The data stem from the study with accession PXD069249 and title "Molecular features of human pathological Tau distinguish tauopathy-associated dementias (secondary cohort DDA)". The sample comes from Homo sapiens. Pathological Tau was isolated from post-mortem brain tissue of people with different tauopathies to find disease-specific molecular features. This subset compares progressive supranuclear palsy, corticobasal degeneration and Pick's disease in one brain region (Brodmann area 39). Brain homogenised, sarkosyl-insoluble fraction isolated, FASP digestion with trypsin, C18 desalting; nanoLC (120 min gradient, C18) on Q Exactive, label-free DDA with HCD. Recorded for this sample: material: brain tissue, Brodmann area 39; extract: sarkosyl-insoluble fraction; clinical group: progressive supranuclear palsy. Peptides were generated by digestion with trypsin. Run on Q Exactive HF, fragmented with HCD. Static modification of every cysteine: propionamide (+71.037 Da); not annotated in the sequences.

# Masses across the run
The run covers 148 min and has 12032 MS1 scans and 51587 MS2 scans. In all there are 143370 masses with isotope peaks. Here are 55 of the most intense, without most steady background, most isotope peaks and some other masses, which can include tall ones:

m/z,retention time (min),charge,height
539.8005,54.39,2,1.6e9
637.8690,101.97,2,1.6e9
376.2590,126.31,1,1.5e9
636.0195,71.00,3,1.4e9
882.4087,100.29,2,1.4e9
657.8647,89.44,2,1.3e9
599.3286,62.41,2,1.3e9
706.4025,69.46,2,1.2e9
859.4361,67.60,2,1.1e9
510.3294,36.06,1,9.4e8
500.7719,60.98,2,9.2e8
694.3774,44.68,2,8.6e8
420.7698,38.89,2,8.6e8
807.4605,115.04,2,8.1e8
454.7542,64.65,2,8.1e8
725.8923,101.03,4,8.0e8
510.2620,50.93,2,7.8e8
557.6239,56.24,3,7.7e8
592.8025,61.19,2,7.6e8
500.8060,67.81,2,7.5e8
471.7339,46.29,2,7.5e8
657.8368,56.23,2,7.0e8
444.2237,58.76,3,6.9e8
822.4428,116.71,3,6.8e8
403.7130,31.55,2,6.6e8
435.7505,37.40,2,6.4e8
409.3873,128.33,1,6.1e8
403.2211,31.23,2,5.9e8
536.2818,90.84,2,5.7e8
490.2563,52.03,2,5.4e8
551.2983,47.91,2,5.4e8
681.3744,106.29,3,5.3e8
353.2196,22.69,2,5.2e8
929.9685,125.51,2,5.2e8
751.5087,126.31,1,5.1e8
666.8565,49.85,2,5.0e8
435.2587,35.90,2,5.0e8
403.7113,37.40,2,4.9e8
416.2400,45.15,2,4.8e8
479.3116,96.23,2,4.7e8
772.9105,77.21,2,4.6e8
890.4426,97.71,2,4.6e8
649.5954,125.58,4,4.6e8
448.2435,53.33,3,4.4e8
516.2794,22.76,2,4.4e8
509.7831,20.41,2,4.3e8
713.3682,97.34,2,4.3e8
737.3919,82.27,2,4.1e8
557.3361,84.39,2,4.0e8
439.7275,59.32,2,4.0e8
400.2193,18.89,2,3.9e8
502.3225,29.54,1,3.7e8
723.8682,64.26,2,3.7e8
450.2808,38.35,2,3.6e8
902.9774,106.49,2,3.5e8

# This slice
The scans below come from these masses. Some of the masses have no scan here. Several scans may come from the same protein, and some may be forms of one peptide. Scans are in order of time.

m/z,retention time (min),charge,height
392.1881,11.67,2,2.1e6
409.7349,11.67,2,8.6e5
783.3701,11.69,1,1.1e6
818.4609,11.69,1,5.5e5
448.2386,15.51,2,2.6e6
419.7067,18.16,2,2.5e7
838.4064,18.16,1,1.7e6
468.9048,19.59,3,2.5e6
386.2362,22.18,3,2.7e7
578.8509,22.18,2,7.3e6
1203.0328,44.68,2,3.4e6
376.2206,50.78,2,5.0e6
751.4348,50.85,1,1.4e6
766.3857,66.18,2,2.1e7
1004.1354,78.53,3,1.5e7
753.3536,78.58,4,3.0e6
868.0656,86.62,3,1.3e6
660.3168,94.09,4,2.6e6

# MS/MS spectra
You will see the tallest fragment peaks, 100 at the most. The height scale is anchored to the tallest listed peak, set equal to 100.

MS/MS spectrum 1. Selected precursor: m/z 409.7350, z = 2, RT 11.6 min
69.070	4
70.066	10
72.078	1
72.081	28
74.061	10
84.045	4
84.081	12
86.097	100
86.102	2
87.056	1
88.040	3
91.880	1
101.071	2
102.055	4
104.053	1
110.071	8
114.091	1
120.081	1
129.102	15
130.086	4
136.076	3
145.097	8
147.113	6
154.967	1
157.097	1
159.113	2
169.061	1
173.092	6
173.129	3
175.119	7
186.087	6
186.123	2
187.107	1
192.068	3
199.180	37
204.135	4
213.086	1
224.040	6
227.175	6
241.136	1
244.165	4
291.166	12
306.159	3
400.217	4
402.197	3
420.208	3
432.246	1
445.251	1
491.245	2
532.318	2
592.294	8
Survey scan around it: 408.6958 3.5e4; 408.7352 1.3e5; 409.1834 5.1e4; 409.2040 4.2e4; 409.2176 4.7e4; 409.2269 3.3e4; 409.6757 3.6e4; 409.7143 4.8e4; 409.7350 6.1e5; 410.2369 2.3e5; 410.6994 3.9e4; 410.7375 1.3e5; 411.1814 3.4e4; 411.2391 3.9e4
Fragment matches: 147.113 y1+ +K | 204.135 y2+ +G | 291.166 y3+ +S | 420.208 y4+ +E | 491.245 y5+ +A | 592.294 y6+ +T | 227.175 b2+ +II | 129.102 y1-H2O+ | 130.086 y1-NH3+ | 186.123 y2-H2O+ | 187.107 y2-NH3+ | 402.197 y4-H2O+ | 199.180 a2+ | 145.097 TA-CO internal | 173.092 TA internal | 74.061 immonium T | 84.045 immonium E-H2O | 84.081 immonium K-NH3 | 86.097 immonium L/I | 102.055 immonium E
Leading candidate: IITAESGK
Estimated confidence: confident, 99%
Source protein: Succinate-semialdehyde dehydrogenase, mitochondrial (ALDH5A1, P51649)

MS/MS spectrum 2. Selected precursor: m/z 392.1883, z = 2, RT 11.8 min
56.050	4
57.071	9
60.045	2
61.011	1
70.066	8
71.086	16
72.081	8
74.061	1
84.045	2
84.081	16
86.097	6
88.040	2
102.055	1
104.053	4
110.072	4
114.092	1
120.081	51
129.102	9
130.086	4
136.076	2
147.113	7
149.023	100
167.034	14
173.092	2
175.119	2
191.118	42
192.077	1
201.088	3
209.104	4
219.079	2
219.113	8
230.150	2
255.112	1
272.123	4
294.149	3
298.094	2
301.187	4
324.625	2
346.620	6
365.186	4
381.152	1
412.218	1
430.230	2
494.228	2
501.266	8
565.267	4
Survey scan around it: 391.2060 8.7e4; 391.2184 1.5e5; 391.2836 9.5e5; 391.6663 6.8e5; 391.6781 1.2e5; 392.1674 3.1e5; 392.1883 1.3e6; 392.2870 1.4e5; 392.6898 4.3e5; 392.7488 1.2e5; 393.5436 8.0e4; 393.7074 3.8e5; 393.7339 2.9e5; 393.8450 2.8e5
Fragment matches: 147.113 y1+ +K | 294.149 y2+ +M[Oxidation] | 365.186 y3+ +A | 494.228 y4+ +E | 565.267 y5+ +A | 219.113 b2+ +AF | 129.102 y1-H2O+ | 130.086 y1-NH3+ | 230.150 y2-CH4SO+ | 301.187 y3-CH4SO+ | 430.230 y4-CH4SO+ | 501.266 y5-CH4SO+ | 191.118 a2+ | 272.123 AEA internal | 84.045 immonium E-H2O | 84.081 immonium K-NH3 | 102.055 immonium E | 104.053 immonium M | 120.081 immonium F
Leading candidate: AFAEAM[Oxidation]K
Estimated confidence: confident, 99%
Source protein: Succinate-semialdehyde dehydrogenase, mitochondrial (ALDH5A1, P51649)

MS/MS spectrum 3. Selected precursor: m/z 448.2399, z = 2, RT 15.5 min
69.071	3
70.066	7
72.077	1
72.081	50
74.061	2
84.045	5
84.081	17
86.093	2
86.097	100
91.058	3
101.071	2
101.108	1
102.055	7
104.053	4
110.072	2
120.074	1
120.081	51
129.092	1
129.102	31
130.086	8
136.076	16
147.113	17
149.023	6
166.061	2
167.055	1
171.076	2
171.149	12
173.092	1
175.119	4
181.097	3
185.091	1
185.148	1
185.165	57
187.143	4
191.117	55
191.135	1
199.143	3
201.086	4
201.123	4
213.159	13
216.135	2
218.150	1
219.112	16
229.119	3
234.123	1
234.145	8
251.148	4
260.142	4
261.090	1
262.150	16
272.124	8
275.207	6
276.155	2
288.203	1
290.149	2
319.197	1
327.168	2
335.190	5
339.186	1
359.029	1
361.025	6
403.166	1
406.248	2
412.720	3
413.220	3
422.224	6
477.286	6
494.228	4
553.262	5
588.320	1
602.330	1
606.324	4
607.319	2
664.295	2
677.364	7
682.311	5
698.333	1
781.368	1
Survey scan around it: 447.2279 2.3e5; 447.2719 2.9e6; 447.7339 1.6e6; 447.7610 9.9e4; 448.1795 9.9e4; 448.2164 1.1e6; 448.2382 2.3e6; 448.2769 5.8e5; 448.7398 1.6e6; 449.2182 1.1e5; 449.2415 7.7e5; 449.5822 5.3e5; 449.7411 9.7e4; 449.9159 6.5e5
Compared with scan 2, this peptide measures about 112.10 Da heavier. The peaks in common include that scan's b2+ and y1+. Shifted by that mass: that scan's y2+ to 406.248 (y3+ here), y3+ to 477.286 (y4+ here), y4+ to 606.324 (y5+ here), y5+ to 677.364 (y6+ here).
Fragment matches: 147.113 y1+ +K | 275.207 y2+ +K | 406.248 y3+ +M | 477.286 y4+ +A | 606.324 y5+ +E | 677.364 y6+ +A | 339.186 y6++ | 412.720 y7++ +F | 219.112 b2+ +AF | 290.149 b3+ +A | 129.102 y1-H2O+ | 130.086 y1-NH3+ | 588.320 y5-H2O+ | 191.117 a2+ | 272.124 AEA internal | 403.166 AEAM internal | 84.045 immonium E-H2O | 84.081 immonium K-NH3 | 101.108 immonium K | 102.055 immonium E | 104.053 immonium M | 120.081 immonium F
Leading candidate: AFAEAMKK
Estimated confidence: confident, 99%
Source protein: Succinate-semialdehyde dehydrogenase, mitochondrial (ALDH5A1, P51649)

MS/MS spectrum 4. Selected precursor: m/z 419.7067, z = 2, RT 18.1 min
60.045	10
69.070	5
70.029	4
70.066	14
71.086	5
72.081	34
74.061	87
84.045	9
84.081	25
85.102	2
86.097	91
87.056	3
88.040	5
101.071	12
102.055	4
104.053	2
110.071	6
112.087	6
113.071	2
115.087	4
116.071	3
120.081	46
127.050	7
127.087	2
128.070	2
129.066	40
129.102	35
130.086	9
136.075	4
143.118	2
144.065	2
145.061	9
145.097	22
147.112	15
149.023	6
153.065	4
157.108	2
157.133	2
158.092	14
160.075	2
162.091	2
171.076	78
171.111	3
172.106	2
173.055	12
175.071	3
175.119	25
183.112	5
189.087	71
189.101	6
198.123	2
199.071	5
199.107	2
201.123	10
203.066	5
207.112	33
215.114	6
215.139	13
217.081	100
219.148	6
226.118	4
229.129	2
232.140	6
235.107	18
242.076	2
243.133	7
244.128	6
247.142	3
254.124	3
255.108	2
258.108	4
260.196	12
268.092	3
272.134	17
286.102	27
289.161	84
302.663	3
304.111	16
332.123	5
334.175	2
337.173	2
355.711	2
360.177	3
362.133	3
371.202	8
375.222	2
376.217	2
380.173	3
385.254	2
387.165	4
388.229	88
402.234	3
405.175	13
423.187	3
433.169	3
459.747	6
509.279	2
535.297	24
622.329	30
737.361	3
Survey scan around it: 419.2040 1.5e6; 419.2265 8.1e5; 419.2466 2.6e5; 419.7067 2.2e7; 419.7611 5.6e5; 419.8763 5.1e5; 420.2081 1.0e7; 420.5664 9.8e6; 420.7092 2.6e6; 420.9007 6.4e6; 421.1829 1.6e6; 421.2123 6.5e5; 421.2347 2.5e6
Fragment matches: 175.119 y1+ +R | 232.140 y2+ +G | 289.161 y3+ +G | 388.229 y4+ +V | 535.297 y5+ +F | 622.329 y6+ +S | 737.361 y7+ +D | 217.081 b2+ +TD | 304.111 b3+ +S | 157.108 y1-H2O+ | 158.092 y1-NH3+ | 215.114 y2-NH3+ | 272.134 y3-NH3+ | 371.202 y4-NH3+ | 302.663 y6-H2O++ | 360.177 y7-H2O++ | 199.071 b2-H2O+ | 286.102 b3-H2O+ | 433.169 b4-H2O+ | 74.061 a1+ | 189.087 a2+ | 175.071 DS-CO internal | 203.066 DS internal | 207.112 SF-CO internal | 219.148 FV-CO internal | 235.107 SF internal | 247.142 FV internal | 334.175 SFV internal | 60.045 immonium S | 72.081 immonium V | 88.040 immonium D | 112.087 immonium R-NH3 | 120.081 immonium F
Leading candidate: TDSFVGGR
Estimated confidence: confident, 99%
Source protein: Succinate-semialdehyde dehydrogenase, mitochondrial (ALDH5A1, P51649)

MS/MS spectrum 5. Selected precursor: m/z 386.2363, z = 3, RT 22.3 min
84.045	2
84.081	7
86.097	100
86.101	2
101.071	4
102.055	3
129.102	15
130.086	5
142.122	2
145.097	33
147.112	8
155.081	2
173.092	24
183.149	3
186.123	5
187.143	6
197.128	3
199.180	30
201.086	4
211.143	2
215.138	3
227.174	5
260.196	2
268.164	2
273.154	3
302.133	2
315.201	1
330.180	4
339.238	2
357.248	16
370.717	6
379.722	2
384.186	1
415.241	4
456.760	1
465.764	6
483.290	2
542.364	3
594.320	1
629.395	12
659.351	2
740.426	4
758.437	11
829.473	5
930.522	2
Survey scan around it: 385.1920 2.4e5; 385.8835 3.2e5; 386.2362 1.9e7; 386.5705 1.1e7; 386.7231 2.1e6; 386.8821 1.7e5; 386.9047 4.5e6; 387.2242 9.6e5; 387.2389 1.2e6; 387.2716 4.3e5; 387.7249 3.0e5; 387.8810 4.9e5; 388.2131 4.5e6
Compared with scan 1, this peptide measures about 338.23 Da heavier. The peaks in common include scan 1's b2+ and y1+. Moved by the same mass: scan 1's y2+ to 542.364 (y5+ here), y3+ to 629.395 (y6+ here), y4+ to 758.437 (y7+ here), y5+ to 829.473 (y8+ here), y6+ to 930.522 (y9+ here).
Fragment matches: 147.112 y1+ +K | 260.196 y2+ +L | 357.248 y3+ +P | 542.364 y5+ +GK | 629.395 y6+ +S | 315.201 y6++ | 758.437 y7+ +E | 379.722 y7++ | 829.473 y8+ +A | 415.241 y8++ | 930.522 y9+ +T | 465.764 y9++ | 227.174 b2+ +II | 129.102 y1-H2O+ | 130.086 y1-NH3+ | 339.238 y3-H2O+ | 740.426 y7-H2O+ | 370.717 y7-H2O++ | 456.760 y9-H2O++ | 199.180 a2+ | 145.097 TA-CO internal | 155.081 TA-H2O internal | 173.092 TA internal | 183.149 PL-CO internal | 186.123 GK internal | 187.143 IT-CO internal | 197.128 IT-H2O internal | 201.086 AE internal | 211.143 PL internal | 215.138 IT internal | 273.154 SGK internal | 302.133 TAE internal | 84.045 immonium E-H2O | 84.081 immonium K-NH3 | 86.097 immonium L/I | 102.055 immonium E
Leading candidate: IITAESGKPLK
Estimated confidence: confident, 99%
Source protein: Succinate-semialdehyde dehydrogenase, mitochondrial (ALDH5A1, P51649)

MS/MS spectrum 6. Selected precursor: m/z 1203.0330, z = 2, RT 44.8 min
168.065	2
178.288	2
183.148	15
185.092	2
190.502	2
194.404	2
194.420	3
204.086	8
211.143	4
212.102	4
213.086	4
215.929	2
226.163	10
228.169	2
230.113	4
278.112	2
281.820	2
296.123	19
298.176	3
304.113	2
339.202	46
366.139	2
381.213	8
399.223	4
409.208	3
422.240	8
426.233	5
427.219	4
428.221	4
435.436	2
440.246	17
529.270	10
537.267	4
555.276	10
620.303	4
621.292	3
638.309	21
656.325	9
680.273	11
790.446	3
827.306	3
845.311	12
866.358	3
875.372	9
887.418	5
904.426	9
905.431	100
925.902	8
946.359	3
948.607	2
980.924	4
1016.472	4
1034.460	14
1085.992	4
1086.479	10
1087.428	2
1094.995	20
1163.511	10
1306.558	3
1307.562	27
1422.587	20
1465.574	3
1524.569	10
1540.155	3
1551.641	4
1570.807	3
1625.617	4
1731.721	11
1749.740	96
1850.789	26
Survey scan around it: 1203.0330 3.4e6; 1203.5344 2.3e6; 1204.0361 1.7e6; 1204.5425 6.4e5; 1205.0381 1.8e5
Fragment matches: 905.431 y9+ | 1034.460 y10+ +E | 1163.511 y11+ +E | 1307.562 y13+ +GS | 1422.587 y14+ +D | 1551.641 y15+ +E | 1749.740 y17+ +PT | 875.372 y17++ | 1850.789 y18+ +T | 925.902 y18++ | 1094.995 y21++ +PLQ | 427.219 b4+ | 555.276 b5+ +Q | 656.325 b6+ +T | 887.418 y9-H2O+ | 1016.472 y10-H2O+ | 1731.721 y17-H2O+ | 866.358 y17-H2O++ | 980.924 y19-H2O++ | 1085.992 y21-H2O++ | 1086.479 y21-NH3++ | 296.123 b3-H2O+ | 409.208 b4-H2O+ | 537.267 b5-H2O+ | 638.309 b6-H2O+ | 399.223 a4+ | 183.148 PL-CO internal | 185.092 SP internal | 211.143 PL internal | 212.102 QT-H2O internal | 230.113 QT internal | 298.176 SPL internal | 304.113 TSD internal | 339.202 PLQ internal | 426.233 SPLQ internal
Leading candidate: ESPLQTPTEDGSEEPGSE[Methyl]TSDAK
Estimated confidence: doubtful, 20%
Competing matches: ESPLQTPTEDGSEEPGSETSD[Methyl]AK - doubtful, 15%; something else - leaning, 65%
The peaks do not settle the modification site.
Source protein: Microtubule-associated protein tau (MAPT, P10636), if the peptide is right

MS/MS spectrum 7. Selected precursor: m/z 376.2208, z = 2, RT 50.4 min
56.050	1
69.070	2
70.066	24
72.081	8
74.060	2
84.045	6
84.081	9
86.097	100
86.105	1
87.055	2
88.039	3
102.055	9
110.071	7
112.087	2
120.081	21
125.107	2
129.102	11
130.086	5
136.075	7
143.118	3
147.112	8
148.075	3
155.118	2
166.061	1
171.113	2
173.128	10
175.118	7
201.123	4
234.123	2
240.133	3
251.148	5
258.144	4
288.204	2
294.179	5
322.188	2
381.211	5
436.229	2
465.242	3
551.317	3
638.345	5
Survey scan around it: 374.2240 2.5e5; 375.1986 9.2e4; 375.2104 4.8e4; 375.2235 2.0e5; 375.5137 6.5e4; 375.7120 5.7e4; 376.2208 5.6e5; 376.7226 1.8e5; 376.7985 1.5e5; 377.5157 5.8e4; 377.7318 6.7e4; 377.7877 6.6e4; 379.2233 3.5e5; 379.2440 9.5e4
Fragment matches: 147.112 y1+ +K | 294.179 y2+ +F | 381.211 y3+ +S | 551.317 y5+ +GL | 638.345 y6+ +S | 201.123 b2+ +LS | 258.144 b3+ +G | 129.102 y1-H2O+ | 130.086 y1-NH3+ | 240.133 b3-H2O+ | 173.128 a2+ | 143.118 GL-CO internal | 171.113 GL internal | 84.081 immonium K-NH3 | 86.097 immonium L/I | 120.081 immonium F
Leading candidate: LSGLSFK
Estimated confidence: confident, 99%
Source protein: MARCKS-related protein (MARCKSL1, P49006)

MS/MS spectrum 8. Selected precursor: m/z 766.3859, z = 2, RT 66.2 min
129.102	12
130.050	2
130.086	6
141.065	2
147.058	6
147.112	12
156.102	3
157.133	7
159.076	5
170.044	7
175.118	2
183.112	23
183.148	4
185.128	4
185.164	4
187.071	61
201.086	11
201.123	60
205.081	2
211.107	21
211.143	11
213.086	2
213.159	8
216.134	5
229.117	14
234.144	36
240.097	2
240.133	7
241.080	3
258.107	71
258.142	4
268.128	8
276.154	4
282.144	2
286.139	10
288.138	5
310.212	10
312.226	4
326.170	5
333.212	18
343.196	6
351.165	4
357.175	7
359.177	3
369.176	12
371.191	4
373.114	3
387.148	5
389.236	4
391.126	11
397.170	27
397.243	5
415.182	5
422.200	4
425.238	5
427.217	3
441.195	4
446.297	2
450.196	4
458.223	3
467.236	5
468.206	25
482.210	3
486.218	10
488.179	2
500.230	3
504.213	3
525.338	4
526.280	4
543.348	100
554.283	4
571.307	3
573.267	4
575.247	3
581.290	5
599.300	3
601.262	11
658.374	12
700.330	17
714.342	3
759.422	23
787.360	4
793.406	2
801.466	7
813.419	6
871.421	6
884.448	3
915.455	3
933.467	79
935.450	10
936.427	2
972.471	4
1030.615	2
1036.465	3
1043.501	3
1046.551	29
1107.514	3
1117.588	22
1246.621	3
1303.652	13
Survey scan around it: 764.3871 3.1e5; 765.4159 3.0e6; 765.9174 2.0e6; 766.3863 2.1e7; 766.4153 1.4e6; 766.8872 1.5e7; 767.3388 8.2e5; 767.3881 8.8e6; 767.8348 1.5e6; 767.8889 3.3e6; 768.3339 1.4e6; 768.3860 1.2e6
Fragment matches: 147.112 y1+ +K | 234.144 y2+ +S | 333.212 y3+ +V | 446.297 y4+ +L | 543.348 y5+ +P | 658.374 y6+ +D | 759.422 y7+ +T | 933.467 y8+ +C | 467.236 y8++ | 1046.551 y9+ +I | 1117.588 y10+ +A | 1246.621 y11+ +E | 1303.652 y12+ +G | 229.117 b2+ +EV | 286.139 b3+ +G | 415.182 b4+ +E | 486.218 b5+ +A | 599.300 b6+ +I | 129.102 y1-H2O+ | 130.086 y1-NH3+ | 216.134 y2-H2O+ | 525.338 y5-H2O+ | 915.455 y8-H2O+ | 211.107 b2-H2O+ | 268.128 b3-H2O+ | 397.170 b4-H2O+ | 468.206 b5-H2O+ | 581.290 b6-H2O+ | 201.123 a2+ | 258.142 a3+ | 458.223 a5+ | 571.307 a6+ | 157.133 AI-CO internal | 159.076 GE-CO internal | 183.148 PL-CO internal | 185.128 AI internal | 185.164 LV-CO internal | 187.071 GE internal | 201.086 EA internal | 211.143 PL internal | 213.086 DP internal | 213.159 LV internal | 240.097 GEA-H2O internal | 258.107 GEA internal | 288.138 IC internal | 310.212 PLV internal | 326.170 DPL internal | 357.175 VGEA internal | 371.191 GEAI internal | 373.114 CTD-H2O internal | 391.126 CTD internal | 397.243 PLVS internal | 425.238 DPLV internal | 427.217 TDPL internal | 488.179 CTDP internal | 504.213 ICTD internal
Leading candidate: EVGEAICTDPLVSK
Estimated confidence: confident, 99%
Source protein: Succinate-semialdehyde dehydrogenase, mitochondrial (ALDH5A1, P51649)

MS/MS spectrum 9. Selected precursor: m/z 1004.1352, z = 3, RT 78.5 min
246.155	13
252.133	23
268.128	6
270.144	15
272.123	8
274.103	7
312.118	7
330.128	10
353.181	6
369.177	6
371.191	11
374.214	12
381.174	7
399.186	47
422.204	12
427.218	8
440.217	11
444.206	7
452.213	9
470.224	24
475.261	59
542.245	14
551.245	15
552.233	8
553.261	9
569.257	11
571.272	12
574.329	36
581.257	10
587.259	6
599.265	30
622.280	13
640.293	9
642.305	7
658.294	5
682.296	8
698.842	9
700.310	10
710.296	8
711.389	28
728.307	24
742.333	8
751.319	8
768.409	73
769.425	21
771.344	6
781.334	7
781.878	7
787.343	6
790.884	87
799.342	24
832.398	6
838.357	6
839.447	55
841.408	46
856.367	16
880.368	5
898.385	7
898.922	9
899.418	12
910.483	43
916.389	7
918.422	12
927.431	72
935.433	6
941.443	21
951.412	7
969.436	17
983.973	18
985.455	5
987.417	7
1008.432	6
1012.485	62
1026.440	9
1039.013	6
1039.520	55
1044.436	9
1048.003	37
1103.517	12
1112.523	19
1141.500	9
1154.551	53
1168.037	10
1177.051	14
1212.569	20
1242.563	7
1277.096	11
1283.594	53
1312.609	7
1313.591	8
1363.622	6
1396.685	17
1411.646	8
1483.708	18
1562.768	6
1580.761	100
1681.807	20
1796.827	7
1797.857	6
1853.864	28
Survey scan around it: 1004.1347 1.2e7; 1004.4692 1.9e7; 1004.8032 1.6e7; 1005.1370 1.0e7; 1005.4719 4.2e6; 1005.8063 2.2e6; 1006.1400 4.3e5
Fragment matches: 246.155 y2+ +AR | 374.214 y3+ +Q | 475.261 y4+ +T | 574.329 y5+ +V | 711.389 y6+ +H | 768.409 y7+ +G | 839.447 y8+ +A | 910.483 y9+ +A | 1039.520 y10+ +E | 1154.551 y11+ +D | 1283.594 y12+ +E | 642.305 y12++ | 1396.685 y13+ +L | 698.842 y13++ | 1483.708 y14+ +S | 1580.761 y15+ +P | 790.884 y15++ | 1681.807 y16+ +T | 841.408 y16++ | 1796.827 y17+ +D | 898.922 y17++ | 1853.864 y18+ +G | 927.431 y18++ | 983.973 y19++ +I | 1012.485 y20++ +G | 1048.003 y21++ +A | 1112.523 y22++ +E | 1177.051 y23++ +E | 1212.569 y24++ +A | 1277.096 y25++ +E | 1312.609 y26++ +A | 1411.646 y28++ +PT | 941.443 y28+++ | 787.343 b8+ | 916.389 b9+ +E | 987.417 b10+ +A | 1044.436 b11+ +G | 781.878 y15-H2O++ | 832.398 y16-H2O++ | 918.422 y18-H2O++ | 1103.517 y22-H2O++ | 1168.037 y23-H2O++ | 268.128 b3-H2O+ | 369.177 b4-H2O+ | 440.217 b5-H2O+ | 569.257 b6-H2O+ | 640.293 b7-H2O+ | 1026.440 b11-H2O+ | 252.133 PTA-H2O internal | 270.144 PTA internal | 272.123 AEA internal | 274.103 GDT internal | 312.118 EAE-H2O internal | 330.128 EAE internal | 371.191 TPTA internal | 399.186 PTAE internal | 427.218 PSLE internal | 470.224 PTAEA internal | 542.245 PSLED internal | 599.265 PTAEAE internal | 899.418 y17++ M+1
Leading candidate: STPTAEAEEAGIGDTPSLEDEAAGHVTQAR
Estimated confidence: confident, 99%
Source protein: a variant or close relative of Microtubule-associated protein tau (MAPT, P10636)

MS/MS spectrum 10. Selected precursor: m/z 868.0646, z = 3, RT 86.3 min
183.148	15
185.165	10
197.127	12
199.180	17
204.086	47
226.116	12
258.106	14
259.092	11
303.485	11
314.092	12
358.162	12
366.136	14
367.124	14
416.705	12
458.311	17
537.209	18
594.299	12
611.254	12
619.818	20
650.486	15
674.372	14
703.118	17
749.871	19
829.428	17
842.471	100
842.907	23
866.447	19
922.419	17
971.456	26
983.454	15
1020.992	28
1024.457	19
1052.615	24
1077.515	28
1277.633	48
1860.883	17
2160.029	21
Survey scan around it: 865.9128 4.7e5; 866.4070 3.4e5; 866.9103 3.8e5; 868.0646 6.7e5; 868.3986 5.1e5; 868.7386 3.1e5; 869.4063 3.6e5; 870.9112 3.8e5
Fragment matches: 674.372 y5+ | 842.471 y7+ +PA | 1052.615 y9+ +PI | 749.871 y13++ | 842.907 y14++ +W | 971.456 y16++ +EQ | 1020.992 y17++ +V | 258.106 b3+ +AAD
Leading candidate: AADCEVEQWDSDEPIPAKELER picked at isotope +1
Estimated confidence: fairly confident, 90%
Source protein: Glyoxylate reductase/hydroxypyruvate reductase (GRHPR, Q9UBQ7)

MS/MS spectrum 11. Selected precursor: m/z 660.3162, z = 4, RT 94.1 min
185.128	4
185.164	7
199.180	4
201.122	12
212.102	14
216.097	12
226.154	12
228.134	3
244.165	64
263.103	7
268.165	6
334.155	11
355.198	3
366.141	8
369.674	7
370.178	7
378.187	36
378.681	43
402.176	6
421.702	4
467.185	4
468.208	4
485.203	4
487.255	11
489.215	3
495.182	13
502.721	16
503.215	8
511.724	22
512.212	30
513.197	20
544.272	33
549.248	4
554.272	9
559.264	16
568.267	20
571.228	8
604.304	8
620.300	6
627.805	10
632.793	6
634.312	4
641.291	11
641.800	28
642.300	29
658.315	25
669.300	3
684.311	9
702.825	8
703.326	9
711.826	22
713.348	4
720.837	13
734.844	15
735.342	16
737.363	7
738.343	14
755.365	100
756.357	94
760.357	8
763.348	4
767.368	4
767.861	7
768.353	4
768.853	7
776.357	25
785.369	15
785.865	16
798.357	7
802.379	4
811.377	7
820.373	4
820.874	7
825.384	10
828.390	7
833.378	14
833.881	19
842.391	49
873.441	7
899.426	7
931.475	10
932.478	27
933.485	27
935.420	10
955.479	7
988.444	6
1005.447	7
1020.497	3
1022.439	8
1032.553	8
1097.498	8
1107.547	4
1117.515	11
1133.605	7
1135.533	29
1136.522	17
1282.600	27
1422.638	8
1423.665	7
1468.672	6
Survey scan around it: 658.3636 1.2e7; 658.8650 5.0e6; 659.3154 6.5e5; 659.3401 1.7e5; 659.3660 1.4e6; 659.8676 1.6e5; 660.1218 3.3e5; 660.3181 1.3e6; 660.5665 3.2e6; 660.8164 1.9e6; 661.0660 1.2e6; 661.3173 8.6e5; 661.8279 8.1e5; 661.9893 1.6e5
Fragment matches: 244.165 y2+ +PK | 487.255 y5+ +GGE | 544.272 y6+ +G | 658.315 y7+ +N | 755.365 y8+ +P | 378.187 y8++ | 842.391 y9+ +S | 421.702 y9++ | 955.479 y10+ +L | 263.103 b2+ +FN[Deamidated] | 571.228 b6+ | 684.311 b7+ +I | 798.357 b8+ +N | 935.420 b9+ +H | 468.208 b9++ | 1022.439 b10+ +S | 511.724 b10++ | 1135.533 b11+ +I | 568.267 b11++ | 1282.600 b12+ +F | 641.800 b12++ | 1468.672 b13+ +W | 734.844 b13++ | 785.369 b14++ +T | 226.154 y2-H2O+ | 355.198 y3-H2O+ | 641.291 y7-NH3+ | 737.363 y8-H2O+ | 738.343 y8-NH3+ | 369.674 y8-NH3++ | 825.384 y9-NH3+ | 502.721 b10-H2O++ | 503.215 b10-NH3++ | 1117.515 b11-H2O+ | 559.264 b11-H2O++ | 632.793 b12-H2O++ | 776.357 b14-H2O++ | 833.378 b15-H2O++ | 833.881 b15-NH3++ | 201.122 SI internal | 212.102 PN internal | 216.097 TN internal | 228.134 IN internal | 334.155 FW internal | 402.176 WTN internal | 512.212 PNGGGE internal | 549.248 FWTN internal | 642.300 b12++ M+1 | 735.342 b13++ M+1 | 785.865 b14++ M+1
Leading candidate: FN[Deamidated]GGGHINHSIFWTNLSPNGGGEPK
Estimated confidence: confident, 98%
Source protein: Superoxide dismutase [Mn], mitochondrial (SOD2, P04179)

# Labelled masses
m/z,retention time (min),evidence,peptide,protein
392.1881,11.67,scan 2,AFAEAM[Oxidation]K,ALDH5A1
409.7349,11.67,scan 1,IITAESGK,ALDH5A1
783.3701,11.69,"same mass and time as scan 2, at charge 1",AFAEAM[Oxidation]K,ALDH5A1
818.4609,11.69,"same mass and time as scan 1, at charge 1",IITAESGK,ALDH5A1
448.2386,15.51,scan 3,AFAEAMKK,ALDH5A1
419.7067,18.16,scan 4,TDSFVGGR,ALDH5A1
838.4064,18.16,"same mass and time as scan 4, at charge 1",TDSFVGGR,ALDH5A1
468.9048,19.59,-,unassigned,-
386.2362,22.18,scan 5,IITAESGKPLK,ALDH5A1
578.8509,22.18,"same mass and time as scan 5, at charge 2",IITAESGKPLK,ALDH5A1
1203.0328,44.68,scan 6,ESPLQTPTEDGSEEPGSE[Methyl]TSDAK (only a guess),"MAPT, if the peptide is right"
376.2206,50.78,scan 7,LSGLSFK,MARCKSL1
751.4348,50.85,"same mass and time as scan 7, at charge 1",LSGLSFK,MARCKSL1
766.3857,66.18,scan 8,EVGEAICTDPLVSK,ALDH5A1
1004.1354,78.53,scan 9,STPTAEAEEAGIGDTPSLEDEAAGHVTQAR,a variant or close relative of MAPT
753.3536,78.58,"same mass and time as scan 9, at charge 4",STPTAEAEEAGIGDTPSLEDEAAGHVTQAR,a variant or close relative of MAPT
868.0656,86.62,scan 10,AADCEVEQWDSDEPIPAKELER picked at isotope +1,GRHPR
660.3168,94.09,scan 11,FN[Deamidated]GGGHINHSIFWTNLSPNGGGEPK,SOD2

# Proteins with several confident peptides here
- Scans 1, 2, 3, 4, 5 and 8: 6 peptides of Succinate-semialdehyde dehydrogenase, mitochondrial (ALDH5A1, P51649). These scans cover residues 61-68, 141-151, 266-279 and 359-366 of its 535 residues.